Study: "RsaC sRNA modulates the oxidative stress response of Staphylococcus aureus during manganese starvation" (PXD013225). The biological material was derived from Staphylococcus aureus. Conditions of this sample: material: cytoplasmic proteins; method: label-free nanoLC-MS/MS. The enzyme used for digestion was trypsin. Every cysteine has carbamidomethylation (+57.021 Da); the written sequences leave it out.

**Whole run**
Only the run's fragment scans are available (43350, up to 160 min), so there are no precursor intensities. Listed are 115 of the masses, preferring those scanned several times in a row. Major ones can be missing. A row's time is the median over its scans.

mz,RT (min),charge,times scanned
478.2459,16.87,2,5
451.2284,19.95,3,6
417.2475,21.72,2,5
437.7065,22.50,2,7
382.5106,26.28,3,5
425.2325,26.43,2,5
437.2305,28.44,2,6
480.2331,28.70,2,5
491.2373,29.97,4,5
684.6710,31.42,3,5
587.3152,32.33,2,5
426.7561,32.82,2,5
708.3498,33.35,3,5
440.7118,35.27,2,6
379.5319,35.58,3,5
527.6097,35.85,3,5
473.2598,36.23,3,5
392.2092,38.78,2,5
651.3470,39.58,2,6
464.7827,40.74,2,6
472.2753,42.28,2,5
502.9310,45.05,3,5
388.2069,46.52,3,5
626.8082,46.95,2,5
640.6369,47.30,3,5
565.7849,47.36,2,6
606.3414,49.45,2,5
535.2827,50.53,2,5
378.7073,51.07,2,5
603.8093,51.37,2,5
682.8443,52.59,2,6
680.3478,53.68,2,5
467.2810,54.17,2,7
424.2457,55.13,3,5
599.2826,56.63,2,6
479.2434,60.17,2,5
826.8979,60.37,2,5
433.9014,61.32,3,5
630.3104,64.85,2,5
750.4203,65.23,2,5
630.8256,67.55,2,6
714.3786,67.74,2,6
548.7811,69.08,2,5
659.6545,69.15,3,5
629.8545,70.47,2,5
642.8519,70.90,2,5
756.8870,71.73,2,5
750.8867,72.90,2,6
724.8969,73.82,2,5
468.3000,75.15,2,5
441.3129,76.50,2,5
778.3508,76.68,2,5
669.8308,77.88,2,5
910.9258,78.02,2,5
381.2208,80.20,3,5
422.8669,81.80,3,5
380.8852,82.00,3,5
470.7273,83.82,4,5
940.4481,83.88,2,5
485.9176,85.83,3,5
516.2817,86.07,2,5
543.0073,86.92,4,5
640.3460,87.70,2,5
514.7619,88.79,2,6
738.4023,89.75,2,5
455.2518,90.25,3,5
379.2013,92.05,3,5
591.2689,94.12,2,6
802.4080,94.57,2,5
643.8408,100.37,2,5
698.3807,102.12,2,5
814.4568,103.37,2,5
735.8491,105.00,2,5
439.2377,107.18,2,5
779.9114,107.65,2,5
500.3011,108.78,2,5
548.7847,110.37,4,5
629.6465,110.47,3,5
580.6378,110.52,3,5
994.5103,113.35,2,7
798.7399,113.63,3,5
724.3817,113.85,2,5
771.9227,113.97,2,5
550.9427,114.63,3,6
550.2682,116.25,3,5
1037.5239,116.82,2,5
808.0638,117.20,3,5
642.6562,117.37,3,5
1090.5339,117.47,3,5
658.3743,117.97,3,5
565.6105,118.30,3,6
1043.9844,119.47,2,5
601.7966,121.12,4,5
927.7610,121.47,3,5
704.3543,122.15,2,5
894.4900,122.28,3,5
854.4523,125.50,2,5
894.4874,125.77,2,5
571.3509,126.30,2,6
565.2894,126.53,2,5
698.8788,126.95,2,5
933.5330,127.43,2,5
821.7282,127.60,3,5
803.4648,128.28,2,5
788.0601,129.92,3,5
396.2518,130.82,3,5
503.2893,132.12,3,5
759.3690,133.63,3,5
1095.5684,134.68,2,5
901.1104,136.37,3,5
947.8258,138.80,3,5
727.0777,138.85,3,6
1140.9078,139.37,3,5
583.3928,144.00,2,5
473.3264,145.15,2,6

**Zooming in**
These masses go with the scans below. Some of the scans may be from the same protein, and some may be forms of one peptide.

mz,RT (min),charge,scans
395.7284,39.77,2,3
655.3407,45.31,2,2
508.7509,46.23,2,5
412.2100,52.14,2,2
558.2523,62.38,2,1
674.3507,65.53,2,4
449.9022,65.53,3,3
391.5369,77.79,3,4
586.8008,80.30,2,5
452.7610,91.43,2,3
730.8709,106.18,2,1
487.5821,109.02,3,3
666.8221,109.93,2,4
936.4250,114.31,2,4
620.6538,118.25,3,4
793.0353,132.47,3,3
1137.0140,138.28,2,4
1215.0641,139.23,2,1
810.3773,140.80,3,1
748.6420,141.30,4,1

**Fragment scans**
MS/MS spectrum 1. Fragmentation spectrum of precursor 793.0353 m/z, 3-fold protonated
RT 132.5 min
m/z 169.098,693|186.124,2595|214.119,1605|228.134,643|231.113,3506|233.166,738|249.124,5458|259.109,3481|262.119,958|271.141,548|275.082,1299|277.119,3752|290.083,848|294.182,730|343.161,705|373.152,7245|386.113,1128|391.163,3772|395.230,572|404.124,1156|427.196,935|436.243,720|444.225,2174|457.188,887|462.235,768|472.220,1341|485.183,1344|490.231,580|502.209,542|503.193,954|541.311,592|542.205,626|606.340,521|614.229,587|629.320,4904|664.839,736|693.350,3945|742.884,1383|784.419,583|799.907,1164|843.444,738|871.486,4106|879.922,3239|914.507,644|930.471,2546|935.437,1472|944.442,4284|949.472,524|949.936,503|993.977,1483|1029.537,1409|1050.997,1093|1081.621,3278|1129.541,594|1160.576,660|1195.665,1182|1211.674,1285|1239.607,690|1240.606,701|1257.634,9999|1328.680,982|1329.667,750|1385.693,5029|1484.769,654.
Matches: {"EFNVECNVGAPMVSYRETFK": "very strong"}
Matched peaks:
169.10,AP internal
186.12,NV-CO internal
214.12,NV internal
228.13,VGA internal
249.12,a2
259.11,b2-H2O
262.12,FN internal
271.14,NVG internal
275.08,CN internal
277.12,b2
290.08,EC internal
294.18,y2
343.16,NVE internal
373.15,b3-H2O
386.11,ECN-H2O internal
391.16,b3
395.23,y3
404.12,ECN internal
462.24,a4
472.22,b4-H2O
490.23,b4
503.19,NVEC internal
629.32,y10²⁺
664.84,y11²⁺
693.35,y12²⁺
742.88,y13²⁺
799.91,y14²⁺
843.44,y6
879.92,y15²⁺
930.47,y7
935.44,y16-H2O²⁺
944.44,y16²⁺
993.98,y17²⁺
1029.54,y8
1051.00,y18²⁺
1160.58,y9
1240.61,y10-NH3
1257.63,y10
1328.68,y11
1385.69,y12
1484.77,y13

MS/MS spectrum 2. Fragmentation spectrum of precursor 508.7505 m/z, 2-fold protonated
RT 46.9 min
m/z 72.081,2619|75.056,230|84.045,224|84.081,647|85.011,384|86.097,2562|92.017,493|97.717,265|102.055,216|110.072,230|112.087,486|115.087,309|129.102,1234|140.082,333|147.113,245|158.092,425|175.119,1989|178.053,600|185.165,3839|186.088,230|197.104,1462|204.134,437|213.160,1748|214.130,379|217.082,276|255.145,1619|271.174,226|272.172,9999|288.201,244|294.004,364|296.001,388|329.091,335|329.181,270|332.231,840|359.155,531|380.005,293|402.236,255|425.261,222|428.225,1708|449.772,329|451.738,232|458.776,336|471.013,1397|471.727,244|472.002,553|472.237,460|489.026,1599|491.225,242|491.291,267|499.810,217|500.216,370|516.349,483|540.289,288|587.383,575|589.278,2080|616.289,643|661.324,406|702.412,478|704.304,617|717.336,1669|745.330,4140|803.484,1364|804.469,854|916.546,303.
Matches: {"GRVDGMEPR": "very strong"}
Matched peaks:
72.08,imm. V
84.05,imm. E-H2O
102.06,imm. E
112.09,imm. R-NH3
158.09,y1-NH3
175.12,y1
197.10,b2-NH3
214.13,b2
255.15,y2-NH3
272.17,y2
428.23,b4
471.73,y8-NH3²⁺
589.28,y5
616.29,b6
704.30,y6
717.34,a7
745.33,b7

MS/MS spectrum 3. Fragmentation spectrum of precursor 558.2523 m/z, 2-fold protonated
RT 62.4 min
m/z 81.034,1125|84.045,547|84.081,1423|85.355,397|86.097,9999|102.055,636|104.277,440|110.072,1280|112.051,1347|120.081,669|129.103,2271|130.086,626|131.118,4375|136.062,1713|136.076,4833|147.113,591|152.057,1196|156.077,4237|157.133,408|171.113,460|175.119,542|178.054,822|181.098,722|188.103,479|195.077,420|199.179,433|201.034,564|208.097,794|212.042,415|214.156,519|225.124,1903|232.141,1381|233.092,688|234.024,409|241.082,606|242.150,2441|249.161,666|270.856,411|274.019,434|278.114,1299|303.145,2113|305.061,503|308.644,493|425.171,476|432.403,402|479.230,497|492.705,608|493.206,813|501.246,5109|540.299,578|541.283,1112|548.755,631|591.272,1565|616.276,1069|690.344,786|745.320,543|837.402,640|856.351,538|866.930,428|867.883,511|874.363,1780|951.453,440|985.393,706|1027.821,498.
Matches: {"LQEEDPTFH": "very strong"}
Matched peaks:
84.05,imm. E-H2O
86.10,imm. L/I
102.06,imm. E
110.07,imm. H
120.08,imm. F
156.08,y1
214.16,a2
225.12,b2-NH3
242.15,b2
303.15,y2
308.64,y5²⁺
492.71,y8-H2O²⁺
493.21,y8-NH3²⁺
501.25,y4
616.28,y5
745.32,y6
856.35,y7-H2O
874.36,y7
985.39,y8-NH3

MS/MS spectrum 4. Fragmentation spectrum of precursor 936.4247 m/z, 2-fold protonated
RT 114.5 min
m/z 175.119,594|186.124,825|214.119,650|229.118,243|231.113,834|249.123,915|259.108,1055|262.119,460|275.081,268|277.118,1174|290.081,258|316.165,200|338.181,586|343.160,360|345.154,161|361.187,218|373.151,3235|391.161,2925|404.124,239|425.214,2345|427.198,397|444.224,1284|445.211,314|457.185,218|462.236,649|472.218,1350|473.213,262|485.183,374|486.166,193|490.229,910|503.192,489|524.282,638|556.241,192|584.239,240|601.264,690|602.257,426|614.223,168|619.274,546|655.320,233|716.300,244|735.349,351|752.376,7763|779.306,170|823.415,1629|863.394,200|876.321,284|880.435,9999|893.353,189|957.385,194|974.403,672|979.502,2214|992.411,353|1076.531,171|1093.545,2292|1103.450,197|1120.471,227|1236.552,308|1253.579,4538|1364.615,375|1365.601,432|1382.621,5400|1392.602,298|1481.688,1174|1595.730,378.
Against scan 1, this peptide measures about 505.25 Da lighter. Recurring here: scan 1's b2, b3 and b4. Shifted by that mass: scan 1's y7 to 425.21 (y3 here), y8 to 524.28 (y4 here), y9 to 655.32 (y5 here), y10 to 752.38 (y6 here), y11 to 823.42 (y7 here).
Matches: {"EFNVECNVGAPMVSYR": "very strong"}
Matched peaks:
175.12,y1
186.12,NV-CO internal
214.12,NV internal
229.12,VE internal
249.12,a2
259.11,b2-H2O
262.12,FN internal
275.08,CN internal
277.12,b2
290.08,EC internal
338.18,y2
343.16,NVE internal
361.19,FNV internal
373.15,b3-H2O
391.16,b3
404.12,ECN internal
425.21,y3
462.24,a4
472.22,b4-H2O
490.23,b4
503.19,NVEC internal
524.28,y4
601.26,b5-H2O
619.27,b5
655.32,y5
735.35,y6-NH3
752.38,y6
779.31,b6
823.42,y7
876.32,b7-NH3
880.44,y8
893.35,b7
974.40,b8-H2O
979.50,y9
992.41,b8
1093.55,y10
1103.45,b10-NH3
1120.47,b10
1236.55,y11-NH3
1253.58,y11
1364.62,y12-H2O
1365.60,y12-NH3
1382.62,y12
1481.69,y13
1595.73,y14

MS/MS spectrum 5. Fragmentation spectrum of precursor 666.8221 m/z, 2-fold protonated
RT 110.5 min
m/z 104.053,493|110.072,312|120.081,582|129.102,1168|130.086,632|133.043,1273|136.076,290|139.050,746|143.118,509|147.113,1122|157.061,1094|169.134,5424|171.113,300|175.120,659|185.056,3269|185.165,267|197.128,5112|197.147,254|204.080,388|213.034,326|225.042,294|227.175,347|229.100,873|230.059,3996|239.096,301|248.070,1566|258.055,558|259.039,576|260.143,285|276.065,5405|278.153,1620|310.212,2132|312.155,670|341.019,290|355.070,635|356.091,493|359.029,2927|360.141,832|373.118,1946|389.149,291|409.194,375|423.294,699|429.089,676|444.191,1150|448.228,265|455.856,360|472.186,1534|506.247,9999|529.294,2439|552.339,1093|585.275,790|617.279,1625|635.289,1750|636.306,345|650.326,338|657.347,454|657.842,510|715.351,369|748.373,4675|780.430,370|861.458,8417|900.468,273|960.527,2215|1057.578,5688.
Matches: {"CDPVILEPMMK": "very strong"}
Matched peaks:
104.05,imm. M
129.10,y1-H2O
130.09,y1-NH3
133.04,a1
147.11,y1
169.13,PV-CO internal
197.13,PV internal
227.18,IL internal
229.10,PM internal
248.07,a2
258.06,b2-H2O
260.14,y2-H2O
276.07,b2
278.15,y2
310.21,PVI internal
312.16,DPV internal
360.14,PMM internal
373.12,b3
409.19,y3
423.29,PVIL internal
444.19,a4
472.19,b4
506.25,y4
529.29,y9²⁺
552.34,PVILE internal
585.28,b5
617.28,y5-H2O
635.29,y5
748.37,y6
861.46,y7
960.53,y8
1057.58,y9

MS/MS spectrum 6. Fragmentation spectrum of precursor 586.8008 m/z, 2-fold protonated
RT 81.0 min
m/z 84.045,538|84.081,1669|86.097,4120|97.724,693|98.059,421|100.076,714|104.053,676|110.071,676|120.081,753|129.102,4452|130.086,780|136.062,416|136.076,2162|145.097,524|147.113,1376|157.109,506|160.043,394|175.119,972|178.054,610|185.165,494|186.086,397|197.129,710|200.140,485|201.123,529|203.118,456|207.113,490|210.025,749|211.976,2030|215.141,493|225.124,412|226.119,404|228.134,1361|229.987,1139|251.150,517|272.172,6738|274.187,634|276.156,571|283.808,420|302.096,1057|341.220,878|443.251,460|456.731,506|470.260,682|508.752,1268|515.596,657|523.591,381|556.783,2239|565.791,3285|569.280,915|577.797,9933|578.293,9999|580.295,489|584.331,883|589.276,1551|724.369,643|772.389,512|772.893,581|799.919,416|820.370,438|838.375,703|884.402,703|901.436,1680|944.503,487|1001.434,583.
Relative to scan 2, this peptide measures about 156.10 Da heavier. Recurring here: that scan's y1, y2 and y5. Moved by the same mass: scan 2's b4 to 584.33 (b5 here), b6 to 772.39 (b7 here), b7 to 901.44 (b8 here).
Matches: {"RGRVDGMEPR": "very strong"}
Matched peaks:
84.05,imm. E-H2O
104.05,imm. M
157.11,y1-H2O
175.12,y1
272.17,y2
508.75,y9²⁺
577.80,prec-H2O²⁺
578.29,prec-NH3²⁺
584.33,b5
589.28,y5
772.39,b7
884.40,b8-NH3
901.44,b8

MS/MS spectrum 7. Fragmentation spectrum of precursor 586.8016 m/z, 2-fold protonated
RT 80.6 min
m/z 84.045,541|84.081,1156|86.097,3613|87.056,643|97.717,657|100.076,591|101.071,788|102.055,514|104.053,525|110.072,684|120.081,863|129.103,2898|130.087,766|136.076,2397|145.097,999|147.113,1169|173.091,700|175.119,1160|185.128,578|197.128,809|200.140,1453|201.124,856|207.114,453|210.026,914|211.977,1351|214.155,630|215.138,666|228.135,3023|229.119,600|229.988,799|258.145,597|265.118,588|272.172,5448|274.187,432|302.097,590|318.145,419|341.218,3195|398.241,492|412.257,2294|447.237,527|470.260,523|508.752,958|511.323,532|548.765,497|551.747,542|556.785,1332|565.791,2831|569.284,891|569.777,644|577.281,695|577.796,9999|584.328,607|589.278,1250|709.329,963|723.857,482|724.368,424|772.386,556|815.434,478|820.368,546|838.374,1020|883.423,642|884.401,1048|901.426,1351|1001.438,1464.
Same precursor as scan 6 and at about the same time. Recurring here: that scan's b5, b7, b8, y1, y2, y5 and y9²⁺.
Matches: {"RGRVDGMEPR": "very strong"}
Matched peaks:
84.05,imm. E-H2O
102.06,imm. E
104.05,imm. M
175.12,y1
272.17,y2
508.75,y9²⁺
577.80,prec-H2O²⁺
584.33,b5
589.28,y5
772.39,b7
883.42,b8-H2O
884.40,b8-NH3
901.43,b8

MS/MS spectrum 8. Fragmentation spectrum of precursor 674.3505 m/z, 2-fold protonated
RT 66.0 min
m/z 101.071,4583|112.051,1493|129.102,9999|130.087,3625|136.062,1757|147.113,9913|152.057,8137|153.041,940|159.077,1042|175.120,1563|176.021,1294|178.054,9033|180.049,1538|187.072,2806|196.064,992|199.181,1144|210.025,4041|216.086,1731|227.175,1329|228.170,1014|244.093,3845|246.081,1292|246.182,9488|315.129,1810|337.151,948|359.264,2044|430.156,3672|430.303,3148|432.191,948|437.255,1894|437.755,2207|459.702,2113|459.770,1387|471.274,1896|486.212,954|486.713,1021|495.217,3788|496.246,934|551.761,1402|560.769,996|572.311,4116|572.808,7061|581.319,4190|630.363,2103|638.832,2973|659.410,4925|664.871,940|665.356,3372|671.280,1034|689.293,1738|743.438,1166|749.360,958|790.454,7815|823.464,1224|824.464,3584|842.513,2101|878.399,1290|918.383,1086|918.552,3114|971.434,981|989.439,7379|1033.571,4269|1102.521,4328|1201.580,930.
Matches: {"ADQDKMTQALVK": "very strong"}
Matched peaks:
101.07,imm. Q
129.10,y1-H2O
130.09,y1-NH3
147.11,y1
159.08,a2
187.07,b2
228.17,y2-H2O
244.09,DQ internal
246.18,y2
315.13,b3
359.26,y3
430.16,b4
430.30,y4
432.19,MTQA internal
459.70,b8²⁺
459.77,y8²⁺
486.21,b9-H2O²⁺
486.71,b9-NH3²⁺
495.22,b9²⁺
551.76,b10²⁺
572.31,y10-H2O²⁺
572.81,y10-NH3²⁺
581.32,y10²⁺
638.83,y11²⁺
659.41,y6
671.28,b6-H2O
689.29,b6
790.45,y7
918.55,y8
971.43,b9-H2O
989.44,b9
1033.57,y9
1102.52,b10
1201.58,b11

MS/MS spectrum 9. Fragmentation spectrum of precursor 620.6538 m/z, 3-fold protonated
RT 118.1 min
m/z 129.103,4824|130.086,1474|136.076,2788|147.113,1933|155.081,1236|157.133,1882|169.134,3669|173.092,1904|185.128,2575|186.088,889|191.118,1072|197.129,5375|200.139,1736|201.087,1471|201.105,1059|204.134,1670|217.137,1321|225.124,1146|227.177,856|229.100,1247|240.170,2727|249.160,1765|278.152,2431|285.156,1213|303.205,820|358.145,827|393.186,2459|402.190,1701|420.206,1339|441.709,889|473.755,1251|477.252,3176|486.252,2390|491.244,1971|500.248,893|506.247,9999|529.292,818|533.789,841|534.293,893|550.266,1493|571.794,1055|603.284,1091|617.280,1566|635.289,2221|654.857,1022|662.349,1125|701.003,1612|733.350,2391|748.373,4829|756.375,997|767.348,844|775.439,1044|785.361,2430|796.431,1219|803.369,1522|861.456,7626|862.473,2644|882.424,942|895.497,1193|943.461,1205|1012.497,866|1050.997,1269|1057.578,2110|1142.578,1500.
Compared with scan 5, the neutral mass is about 527.31 Da heavier. Shared peaks include scan 5's y1, y2, y4, y5, y6, y7, y9 and y9²⁺. Moved by the same mass: that scan's b2 to 803.37 (b7 here).
Matches: {"EAAKKCDPVILEPMMK": "very strong"}
Matched peaks:
129.10,y1-H2O
130.09,y1-NH3
147.11,y1
169.13,PV-CO internal
173.09,a2
197.13,PV internal
200.14,AK internal
201.09,b2
201.11,PM-CO internal
227.18,IL internal
229.10,PM internal
278.15,y2
358.15,EPM internal
393.19,b7-H2O²⁺
402.19,b7²⁺
441.71,b8-H2O²⁺
491.24,b9-H2O²⁺
500.25,b9²⁺
506.25,y4
529.29,y9²⁺
617.28,y5-H2O
635.29,y5
748.37,y6
785.36,b7-H2O
803.37,b7
861.46,y7
882.42,b8-H2O
1057.58,y9

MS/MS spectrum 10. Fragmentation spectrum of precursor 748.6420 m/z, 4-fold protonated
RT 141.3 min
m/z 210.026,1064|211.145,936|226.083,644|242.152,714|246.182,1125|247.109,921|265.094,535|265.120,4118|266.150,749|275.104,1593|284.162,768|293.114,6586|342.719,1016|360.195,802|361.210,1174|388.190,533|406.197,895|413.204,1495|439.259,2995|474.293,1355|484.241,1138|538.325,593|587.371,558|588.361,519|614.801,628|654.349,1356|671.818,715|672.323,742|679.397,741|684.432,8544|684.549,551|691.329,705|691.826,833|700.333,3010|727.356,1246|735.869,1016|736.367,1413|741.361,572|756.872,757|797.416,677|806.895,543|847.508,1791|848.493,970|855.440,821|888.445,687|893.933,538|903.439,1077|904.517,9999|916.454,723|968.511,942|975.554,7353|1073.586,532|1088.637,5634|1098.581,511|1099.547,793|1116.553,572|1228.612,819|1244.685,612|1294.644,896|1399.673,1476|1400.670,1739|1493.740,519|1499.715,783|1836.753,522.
Matches: {"EYIPSVEAGLKDAMENGVLAGYPLIDVK": "strong"}
Matched peaks:
211.15,IP internal
242.15,AGL internal
246.18,y2
265.12,a2
266.15,PSV-H2O internal
275.10,b2-H2O
284.16,PSV internal
293.11,b2
342.72,y6²⁺
361.21,y3
388.19,b3-H2O
406.20,b3
413.20,PSVE internal
439.26,PLID internal
474.29,y4
484.24,PSVEA internal
538.33,PLIDV internal
684.43,y6
904.52,y8
975.55,y9
1088.64,y10

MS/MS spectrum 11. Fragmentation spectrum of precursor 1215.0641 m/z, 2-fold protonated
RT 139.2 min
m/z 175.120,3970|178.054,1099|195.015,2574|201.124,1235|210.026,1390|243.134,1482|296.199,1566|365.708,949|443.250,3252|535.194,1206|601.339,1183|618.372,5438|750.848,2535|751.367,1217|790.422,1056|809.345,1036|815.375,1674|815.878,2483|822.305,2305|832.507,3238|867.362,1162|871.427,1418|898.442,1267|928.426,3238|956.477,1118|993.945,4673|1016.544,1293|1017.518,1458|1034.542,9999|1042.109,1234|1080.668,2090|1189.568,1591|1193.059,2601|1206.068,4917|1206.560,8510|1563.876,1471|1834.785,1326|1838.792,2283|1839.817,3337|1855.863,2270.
Matches: {"VTIEMPEEYMGDIMGDVTSRR": "strong"}
Matched peaks:
175.12,y1
201.12,b2
243.13,IE internal
296.20,b3-H2O
443.25,b4
601.34,y5-NH3
618.37,y5
750.85,y13²⁺
790.42,y7
815.38,y14²⁺
815.88,y14²⁺ 13C
928.43,y16²⁺
993.95,y17²⁺
1016.54,y9-H2O
1017.52,y9-NH3
1034.54,y9
1189.57,y11-NH3
1206.07,prec-H2O²⁺
1206.56,prec-NH3²⁺
1838.79,y16-NH3
1855.86,y16

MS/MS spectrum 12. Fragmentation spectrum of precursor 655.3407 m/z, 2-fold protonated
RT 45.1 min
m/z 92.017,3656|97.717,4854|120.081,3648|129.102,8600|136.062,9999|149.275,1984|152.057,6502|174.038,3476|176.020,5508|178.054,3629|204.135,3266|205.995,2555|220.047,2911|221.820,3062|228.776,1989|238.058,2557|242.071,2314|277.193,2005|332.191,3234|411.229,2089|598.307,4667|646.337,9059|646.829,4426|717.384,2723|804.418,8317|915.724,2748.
Matches: {"ETFKSSAQVQGK": "strong"}
Matched peaks:
120.08,imm. F
129.10,y1-H2O
204.14,y2
332.19,y3
646.34,prec-H2O²⁺
646.83,prec-NH3²⁺
717.38,y7
804.42,y8

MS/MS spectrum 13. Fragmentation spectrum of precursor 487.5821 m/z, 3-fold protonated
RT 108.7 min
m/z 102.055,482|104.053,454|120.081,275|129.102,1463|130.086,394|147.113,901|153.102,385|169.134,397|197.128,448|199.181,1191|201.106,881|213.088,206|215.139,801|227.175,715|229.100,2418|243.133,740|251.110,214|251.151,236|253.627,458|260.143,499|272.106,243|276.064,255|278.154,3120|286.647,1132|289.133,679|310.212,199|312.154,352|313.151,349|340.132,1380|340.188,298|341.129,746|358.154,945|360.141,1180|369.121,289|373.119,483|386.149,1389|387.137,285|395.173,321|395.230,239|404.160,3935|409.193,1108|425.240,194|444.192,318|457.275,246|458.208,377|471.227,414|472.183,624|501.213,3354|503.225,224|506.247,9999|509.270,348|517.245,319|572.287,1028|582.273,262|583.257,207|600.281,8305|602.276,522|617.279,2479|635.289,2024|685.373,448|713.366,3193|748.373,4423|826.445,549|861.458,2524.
Against scan 5, this peptide measures about 128.09 Da heavier. Recurring here: scan 5's y1, y2, y3, y4, y5, y6 and y7. Moved by the same mass: that scan's b2 to 404.16 (b3 here), b3 to 501.21 (b4 here), b4 to 600.28 (b5 here), b5 to 713.37 (b6 here).
Matches: {"KCDPVILEPMMK": "very strong"}
Matched peaks:
102.06,imm. E
104.05,imm. M
129.10,y1-H2O
130.09,y1-NH3
147.11,y1
169.13,PV-CO internal
197.13,PV internal
199.18,IL-CO internal
201.11,PM-CO internal
213.09,DP internal
215.14,LE-CO internal
227.18,IL internal
229.10,PM internal
243.13,LE internal
251.11,b4²⁺
253.63,y4²⁺
260.14,y2-H2O
272.11,b2-NH3
276.06,CD internal
278.15,y2
289.13,b2
310.21,PVI internal
312.15,DPV internal
340.19,LEP internal
360.14,PMM internal
373.12,CDP internal
386.15,b3-H2O
387.14,b3-NH3
404.16,b3
409.19,y3
425.24,DPVI internal
471.23,LEPM internal
472.18,CDPV internal
501.21,b4
506.25,y4
572.29,a5
582.27,b5-H2O
583.26,b5-NH3
600.28,b5
617.28,y5-H2O
635.29,y5
685.37,a6
713.37,b6
748.37,y6
826.45,b7
861.46,y7

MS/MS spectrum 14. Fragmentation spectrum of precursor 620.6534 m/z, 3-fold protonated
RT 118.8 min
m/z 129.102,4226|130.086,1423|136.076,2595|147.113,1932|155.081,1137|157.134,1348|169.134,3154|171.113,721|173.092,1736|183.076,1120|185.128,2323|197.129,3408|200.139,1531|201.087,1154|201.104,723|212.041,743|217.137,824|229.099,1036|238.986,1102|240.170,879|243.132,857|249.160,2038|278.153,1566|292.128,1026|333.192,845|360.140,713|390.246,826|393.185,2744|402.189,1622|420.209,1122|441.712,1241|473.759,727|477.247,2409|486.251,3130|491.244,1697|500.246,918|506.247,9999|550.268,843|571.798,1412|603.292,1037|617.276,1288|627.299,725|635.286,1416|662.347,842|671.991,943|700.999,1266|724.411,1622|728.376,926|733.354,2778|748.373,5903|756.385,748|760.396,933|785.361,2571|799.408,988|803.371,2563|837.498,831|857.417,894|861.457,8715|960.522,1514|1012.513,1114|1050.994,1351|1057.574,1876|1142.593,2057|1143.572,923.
The same precursor as scan 9. Shared peaks include scan 9's b9²⁺, y1, y2, y4, y5, y6, y7 and y9.
Matches: {"EAAKKCDPVILEPMMK": "very strong"}
Matched peaks:
129.10,y1-H2O
130.09,y1-NH3
147.11,y1
169.13,PV-CO internal
173.09,a2
183.08,b2-H2O
197.13,PV internal
200.14,AK internal
201.09,b2
201.10,PM-CO internal
229.10,PM internal
243.13,LE internal
278.15,y2
360.14,PMM internal
393.19,b7-H2O²⁺
402.19,b7²⁺
441.71,b8-H2O²⁺
491.24,b9-H2O²⁺
500.25,b9²⁺
506.25,y4
617.28,y5-H2O
635.29,y5
748.37,y6
785.36,b7-H2O
803.37,b7
857.42,b15²⁺
861.46,y7
960.52,y8
1057.57,y9

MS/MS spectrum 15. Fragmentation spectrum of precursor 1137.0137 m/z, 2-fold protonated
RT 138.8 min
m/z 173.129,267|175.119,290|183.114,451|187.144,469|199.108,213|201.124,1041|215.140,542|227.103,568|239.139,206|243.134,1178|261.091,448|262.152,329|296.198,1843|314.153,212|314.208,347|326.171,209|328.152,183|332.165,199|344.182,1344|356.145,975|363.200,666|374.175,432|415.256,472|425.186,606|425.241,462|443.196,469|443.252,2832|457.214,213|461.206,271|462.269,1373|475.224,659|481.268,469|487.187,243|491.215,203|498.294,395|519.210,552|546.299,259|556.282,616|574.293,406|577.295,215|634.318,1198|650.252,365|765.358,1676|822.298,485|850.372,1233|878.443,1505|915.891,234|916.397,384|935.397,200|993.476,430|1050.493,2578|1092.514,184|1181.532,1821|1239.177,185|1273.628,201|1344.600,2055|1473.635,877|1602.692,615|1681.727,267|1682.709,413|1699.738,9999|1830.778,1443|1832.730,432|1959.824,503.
Against scan 11, the neutral mass is about 156.10 Da lighter. Shared peaks include that scan's b2, b4 and y1. Shifted by that mass, divided by the ion's charge: scan 11's y5 to 462.27 (y4 here), y7 to 634.32 (y6 here), y9 to 878.44 (y8 here), y16 to 1699.74 (y15 here), y16²⁺ to 850.37 (y15²⁺ here).
Matches: {"VTIEMPEEYMGDIMGDVTSR": "very strong"}
Matched peaks:
173.13,a2
175.12,y1
183.11,b2-H2O
187.14,TI-CO internal
199.11,PE-CO internal
201.12,b2
215.14,TI internal
227.10,PE internal
243.13,IE internal
261.09,EM internal
262.15,y2
296.20,b3-H2O
314.21,b3
326.17,TIE-H2O internal
344.18,TIE internal
356.15,PEE internal
363.20,y3
374.18,IEM internal
415.26,a4
425.24,b4-H2O
443.25,b4
462.27,y4
475.22,TIEM internal
487.19,EMPE internal
519.21,PEEY internal
546.30,a5
556.28,b5-H2O
574.29,b5
577.30,y5
634.32,y6
650.25,PEEYM internal
765.36,y7
850.37,y15²⁺
878.44,y8
915.89,y16²⁺
916.40,y16²⁺ 13C
993.48,y9
1050.49,y10
1181.53,y11
1344.60,y12
1473.64,y13
1602.69,y14
1681.73,y15-H2O
1682.71,y15-NH3
1699.74,y15
1830.78,y16
1959.82,y17

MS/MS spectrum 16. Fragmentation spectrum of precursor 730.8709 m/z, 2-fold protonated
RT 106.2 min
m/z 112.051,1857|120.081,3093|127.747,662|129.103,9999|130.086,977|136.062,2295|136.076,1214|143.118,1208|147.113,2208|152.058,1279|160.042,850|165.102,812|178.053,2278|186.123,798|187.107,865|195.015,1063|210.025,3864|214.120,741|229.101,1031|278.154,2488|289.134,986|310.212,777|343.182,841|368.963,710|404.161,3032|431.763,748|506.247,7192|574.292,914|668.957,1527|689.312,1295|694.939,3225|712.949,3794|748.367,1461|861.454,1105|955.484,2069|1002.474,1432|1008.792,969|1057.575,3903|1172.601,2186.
The same neutral mass as scan 13, in a different charge state, but 2 min earlier. Shared peaks include that scan's b2, b3, y1, y2, y4, y6 and y7.
Matches: {"KCDPVILEPMMK": "very strong"}
Matched peaks:
129.10,y1-H2O
130.09,y1-NH3
147.11,y1
278.15,y2
289.13,b2
310.21,PVI internal
404.16,b3
506.25,y4
748.37,y6
861.45,y7
955.48,b8
1057.58,y9
1172.60,y10

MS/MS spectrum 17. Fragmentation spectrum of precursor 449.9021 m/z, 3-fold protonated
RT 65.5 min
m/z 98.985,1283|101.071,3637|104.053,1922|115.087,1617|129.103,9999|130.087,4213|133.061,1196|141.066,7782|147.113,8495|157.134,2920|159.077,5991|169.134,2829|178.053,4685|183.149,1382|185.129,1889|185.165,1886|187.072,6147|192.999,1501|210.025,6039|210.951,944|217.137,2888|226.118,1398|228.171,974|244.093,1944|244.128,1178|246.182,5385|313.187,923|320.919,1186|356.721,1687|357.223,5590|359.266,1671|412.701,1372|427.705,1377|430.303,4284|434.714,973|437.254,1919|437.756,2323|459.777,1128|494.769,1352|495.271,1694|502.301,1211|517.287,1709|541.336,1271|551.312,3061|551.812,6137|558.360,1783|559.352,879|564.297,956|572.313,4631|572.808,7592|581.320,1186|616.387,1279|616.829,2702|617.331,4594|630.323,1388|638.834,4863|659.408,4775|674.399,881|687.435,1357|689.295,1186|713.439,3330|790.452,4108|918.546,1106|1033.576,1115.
The same neutral mass as scan 8, in a different charge state. Shared peaks include that scan's y4, y6, y7, y8, y8²⁺, y9, y10²⁺ and y11²⁺.
Matches: {"ADQDKMTQALVK": "very strong"}
Matched peaks:
101.07,imm. Q
104.05,imm. M
129.10,y1-H2O
130.09,y1-NH3
147.11,y1
157.13,AL-CO internal
159.08,a2
185.13,AL internal
187.07,b2
228.17,y2-H2O
244.09,DQ internal
244.13,DK internal
246.18,y2
313.19,QAL internal
359.27,y3
430.30,y4
459.78,y8²⁺
517.29,y9²⁺
541.34,y5-NH3
558.36,y5
572.31,y10-H2O²⁺
572.81,y10-NH3²⁺
581.32,y10²⁺
630.32,y11-NH3²⁺
638.83,y11²⁺
659.41,y6
689.30,b6
790.45,y7
918.55,y8
1033.58,y9

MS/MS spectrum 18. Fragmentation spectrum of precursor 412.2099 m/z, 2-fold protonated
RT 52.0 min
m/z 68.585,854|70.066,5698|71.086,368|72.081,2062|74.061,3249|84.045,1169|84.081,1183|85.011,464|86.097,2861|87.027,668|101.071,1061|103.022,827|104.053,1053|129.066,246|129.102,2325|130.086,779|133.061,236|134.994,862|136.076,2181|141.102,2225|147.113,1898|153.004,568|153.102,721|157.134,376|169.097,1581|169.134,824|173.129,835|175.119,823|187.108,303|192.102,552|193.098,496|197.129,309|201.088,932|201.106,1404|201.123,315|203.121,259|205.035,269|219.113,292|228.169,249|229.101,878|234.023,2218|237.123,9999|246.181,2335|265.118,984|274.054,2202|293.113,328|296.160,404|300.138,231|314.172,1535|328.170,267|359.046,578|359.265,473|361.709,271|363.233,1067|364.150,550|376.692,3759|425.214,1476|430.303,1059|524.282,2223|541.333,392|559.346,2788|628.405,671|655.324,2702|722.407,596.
Relative to scan 4, the neutral mass is about 1048.43 Da lighter. Shared peaks include that scan's y1, y3, y4 and y5.
Matches: {"APMVSYR": "strong"}
Matched peaks:
70.07,imm. P
72.08,imm. V
104.05,imm. M
136.08,imm. Y
141.10,a2
169.10,b2
175.12,y1
300.14,b3
328.17,PMV internal
376.69,y6²⁺
425.21,y3
524.28,y4
655.32,y5

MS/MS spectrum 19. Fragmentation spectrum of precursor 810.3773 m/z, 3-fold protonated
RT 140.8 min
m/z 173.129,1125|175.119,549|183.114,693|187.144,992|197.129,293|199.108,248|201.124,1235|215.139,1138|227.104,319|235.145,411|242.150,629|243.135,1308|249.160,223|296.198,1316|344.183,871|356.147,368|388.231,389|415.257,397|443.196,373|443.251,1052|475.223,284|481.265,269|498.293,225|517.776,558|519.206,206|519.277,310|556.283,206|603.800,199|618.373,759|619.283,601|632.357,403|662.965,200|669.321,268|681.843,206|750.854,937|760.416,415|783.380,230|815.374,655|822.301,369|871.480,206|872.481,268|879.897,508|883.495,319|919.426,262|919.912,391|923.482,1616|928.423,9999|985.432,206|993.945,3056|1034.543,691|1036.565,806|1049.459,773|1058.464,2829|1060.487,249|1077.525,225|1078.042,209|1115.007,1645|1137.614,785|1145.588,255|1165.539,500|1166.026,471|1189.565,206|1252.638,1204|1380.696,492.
The same neutral mass as scan 11, in a different charge state, but 2 min later. Shared peaks include that scan's b4, y1, y5, y9, y13²⁺, y14²⁺, y16²⁺ and y17²⁺.
Matches: {"VTIEMPEEYMGDIMGDVTSRR": "very strong"}
Matched peaks:
173.13,a2
175.12,y1
183.11,b2-H2O
187.14,TI-CO internal
197.13,TI-H2O internal
199.11,PE-CO internal
201.12,b2
215.14,TI internal
227.10,PE internal
243.14,IE internal
296.20,b3-H2O
344.18,TIE internal
356.15,PEE internal
415.26,a4
443.25,b4
475.22,TIEM internal
517.78,y9²⁺
519.21,PEEY internal
556.28,b5-H2O
603.80,y11²⁺
618.37,y5
669.32,y12²⁺
750.85,y13²⁺
815.37,y14²⁺
879.90,y15²⁺
919.43,y16-H2O²⁺
919.91,y16-NH3²⁺
928.42,y16²⁺
985.43,y17-NH3²⁺
993.95,y17²⁺
1034.54,y9
1049.46,y18-H2O²⁺
1058.46,y18²⁺
1115.01,y19²⁺
1165.54,y20²⁺
1189.57,y11-NH3

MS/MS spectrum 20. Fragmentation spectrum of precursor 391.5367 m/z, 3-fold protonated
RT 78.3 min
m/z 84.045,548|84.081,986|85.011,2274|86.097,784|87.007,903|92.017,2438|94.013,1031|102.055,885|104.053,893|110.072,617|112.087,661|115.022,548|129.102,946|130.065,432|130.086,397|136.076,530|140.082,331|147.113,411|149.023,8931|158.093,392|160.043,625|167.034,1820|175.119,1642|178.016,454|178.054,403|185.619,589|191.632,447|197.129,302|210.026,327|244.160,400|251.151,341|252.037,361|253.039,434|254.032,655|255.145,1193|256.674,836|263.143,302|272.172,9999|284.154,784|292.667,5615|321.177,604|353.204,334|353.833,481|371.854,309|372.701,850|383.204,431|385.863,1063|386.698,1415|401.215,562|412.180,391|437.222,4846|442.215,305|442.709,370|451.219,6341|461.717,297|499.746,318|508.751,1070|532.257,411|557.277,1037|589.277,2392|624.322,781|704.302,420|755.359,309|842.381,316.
The same neutral mass as scan 7, at another charge, but 2 min earlier. The peaks in common include scan 7's y1, y2, y5 and y9²⁺.
Matches: {"RGRVDGMEPR": "very strong"}
Matched peaks:
84.05,imm. E-H2O
102.06,imm. E
104.05,imm. M
112.09,imm. R-NH3
158.09,y1-NH3
175.12,y1
185.62,b3²⁺
255.15,y2-NH3
272.17,y2
284.15,b5-NH3²⁺
292.67,b5²⁺
321.18,b6²⁺
353.20,b3-NH3
383.20,y3-H2O
385.86,prec-NH3³⁺
386.70,b7²⁺
401.22,y3
442.22,b8-H2O²⁺
442.71,b8-NH3²⁺
451.22,b8²⁺
499.75,b9²⁺
508.75,y9²⁺
532.26,y4
589.28,y5
624.32,b6-NH3
704.30,y6
755.36,b7-NH3

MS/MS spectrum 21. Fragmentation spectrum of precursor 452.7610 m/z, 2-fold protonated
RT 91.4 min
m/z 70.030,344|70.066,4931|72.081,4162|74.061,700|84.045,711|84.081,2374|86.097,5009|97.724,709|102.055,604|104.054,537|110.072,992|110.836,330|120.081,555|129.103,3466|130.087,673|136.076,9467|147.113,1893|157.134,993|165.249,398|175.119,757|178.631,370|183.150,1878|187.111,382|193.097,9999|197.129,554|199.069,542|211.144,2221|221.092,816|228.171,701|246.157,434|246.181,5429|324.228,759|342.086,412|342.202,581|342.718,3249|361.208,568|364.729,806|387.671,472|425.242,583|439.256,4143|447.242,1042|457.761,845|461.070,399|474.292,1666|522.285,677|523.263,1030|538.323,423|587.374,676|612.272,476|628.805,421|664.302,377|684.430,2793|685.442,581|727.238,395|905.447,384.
Relative to scan 10, the neutral mass is about 2087.03 Da lighter. Shared peaks include scan 10's y2, y3, y4, y6 and y6²⁺.
Matches: {"GYPLIDVK": "very strong"}
Matched peaks:
70.07,imm. P
72.08,imm. V
84.08,imm. K-NH3
86.10,imm. L/I
129.10,y1-H2O
130.09,y1-NH3
136.08,imm. Y
147.11,y1
183.15,PL-CO internal
193.10,a2
211.14,PL internal
221.09,b2
228.17,y2-H2O
246.18,y2
324.23,PLI internal
342.20,LID internal
342.72,y6²⁺
361.21,y3
439.26,PLID internal
474.29,y4
538.32,PLIDV internal
587.37,y5
684.43,y6

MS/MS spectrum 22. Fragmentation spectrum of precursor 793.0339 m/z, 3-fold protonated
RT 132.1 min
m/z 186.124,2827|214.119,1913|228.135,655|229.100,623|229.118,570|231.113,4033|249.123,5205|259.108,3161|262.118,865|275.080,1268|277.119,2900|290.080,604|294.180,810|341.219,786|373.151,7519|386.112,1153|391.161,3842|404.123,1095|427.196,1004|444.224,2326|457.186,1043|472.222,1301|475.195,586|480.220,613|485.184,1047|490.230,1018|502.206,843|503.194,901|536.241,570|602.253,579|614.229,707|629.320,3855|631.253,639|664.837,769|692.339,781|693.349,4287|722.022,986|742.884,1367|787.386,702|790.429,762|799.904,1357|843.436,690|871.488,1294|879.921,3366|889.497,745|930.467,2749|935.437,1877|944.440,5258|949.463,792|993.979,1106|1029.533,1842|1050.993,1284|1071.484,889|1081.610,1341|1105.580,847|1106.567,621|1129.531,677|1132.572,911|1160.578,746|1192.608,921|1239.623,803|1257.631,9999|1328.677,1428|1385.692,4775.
Same precursor as scan 1 and at about the same time. Shared peaks include that scan's y12, y12²⁺, y13²⁺, y14²⁺, y15²⁺, y16²⁺, y17²⁺ and y18²⁺.
Matches: {"EFNVECNVGAPMVSYRETFK": "very strong"}
Matched peaks:
186.12,NV-CO internal
214.12,NV internal
228.14,VGA internal
229.10,PM internal
229.12,VE internal
249.12,a2
259.11,b2-H2O
262.12,FN internal
275.08,CN internal
277.12,b2
290.08,EC internal
294.18,y2
373.15,b3-H2O
386.11,ECN-H2O internal
391.16,b3
404.12,ECN internal
472.22,b4-H2O
490.23,b4
503.19,NVEC internal
629.32,y10²⁺
664.84,y11²⁺
693.35,y12²⁺
742.88,y13²⁺
799.90,y14²⁺
843.44,y6
879.92,y15²⁺
930.47,y7
935.44,y16-H2O²⁺
944.44,y16²⁺
993.98,y17²⁺
1029.53,y8
1050.99,y18²⁺
1160.58,y9
1239.62,y10-H2O
1257.63,y10
1328.68,y11
1385.69,y12

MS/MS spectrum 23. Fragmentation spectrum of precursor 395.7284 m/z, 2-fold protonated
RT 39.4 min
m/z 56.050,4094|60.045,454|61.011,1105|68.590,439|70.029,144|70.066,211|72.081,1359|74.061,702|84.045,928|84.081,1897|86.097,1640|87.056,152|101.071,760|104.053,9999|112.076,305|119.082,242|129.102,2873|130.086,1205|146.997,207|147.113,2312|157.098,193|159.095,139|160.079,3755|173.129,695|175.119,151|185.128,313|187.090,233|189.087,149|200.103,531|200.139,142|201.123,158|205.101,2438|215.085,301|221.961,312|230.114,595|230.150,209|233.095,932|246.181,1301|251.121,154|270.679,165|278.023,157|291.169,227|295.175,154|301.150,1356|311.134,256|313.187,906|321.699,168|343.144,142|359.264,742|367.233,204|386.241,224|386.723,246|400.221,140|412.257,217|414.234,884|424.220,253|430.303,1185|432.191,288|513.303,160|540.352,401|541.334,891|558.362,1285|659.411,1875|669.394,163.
Compared with scan 17, this peptide measures about 557.24 Da lighter. The peaks in common include scan 17's y1, y2, y3, y4, y5 and y6.
Matches: {"MTQALVK": "very strong"}
Matched peaks:
72.08,imm. V
74.06,imm. T
84.05,imm. Q-NH3
84.08,imm. K-NH3
86.10,imm. L/I
101.07,imm. Q
104.05,imm. M
129.10,y1-H2O
130.09,y1-NH3
147.11,y1
185.13,AL internal
200.10,QA internal
205.10,a2
215.09,b2-H2O
230.11,TQ internal
233.10,b2
246.18,y2
301.15,TQA internal
313.19,QAL internal
321.70,y6-NH3²⁺
343.14,b3-H2O
359.26,y3
386.72,prec-H2O²⁺
412.26,QALV internal
414.23,TQAL internal
430.30,y4
432.19,b4
541.33,y5-NH3
558.36,y5
659.41,y6

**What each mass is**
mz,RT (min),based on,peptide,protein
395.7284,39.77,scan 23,MTQALVK,fusA
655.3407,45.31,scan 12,ETFKSSAQVQGK,fusA
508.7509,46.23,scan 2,GRVDGMEPR,fusA
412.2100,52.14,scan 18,APMVSYR,fusA
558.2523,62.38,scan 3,LQEEDPTFH,fusA
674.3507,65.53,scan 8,ADQDKMTQALVK,fusA
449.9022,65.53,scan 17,ADQDKMTQALVK,fusA
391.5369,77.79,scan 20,RGRVDGMEPR,fusA
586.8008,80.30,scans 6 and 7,RGRVDGMEPR,fusA
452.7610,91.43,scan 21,GYPLIDVK,fusA
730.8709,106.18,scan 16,KCDPVILEPMMK,fusA
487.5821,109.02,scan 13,KCDPVILEPMMK,fusA
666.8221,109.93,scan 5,CDPVILEPMMK,fusA
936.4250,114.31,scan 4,EFNVECNVGAPMVSYR,fusA
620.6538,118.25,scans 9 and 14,EAAKKCDPVILEPMMK,fusA
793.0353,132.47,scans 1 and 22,EFNVECNVGAPMVSYRETFK,fusA
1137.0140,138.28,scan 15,VTIEMPEEYMGDIMGDVTSR,fusA
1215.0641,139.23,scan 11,VTIEMPEEYMGDIMGDVTSRR,fusA
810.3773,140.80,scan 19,VTIEMPEEYMGDIMGDVTSRR,fusA
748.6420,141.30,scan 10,EYIPSVEAGLKDAMENGVLAGYPLIDVK,fusA

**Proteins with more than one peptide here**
- Scans 1, 2, 3, 4, 5, 6, 7, 8, 9, 10, 11, 12, 13, 14, 15, 16, 17, 18, 19, 20, 21, 22 and 23: 16 peptides of Elongation factor G (fusA, P68790). These scans cover residues 418-438, 468-495, 536-563 and 591-636 of its 693 residues.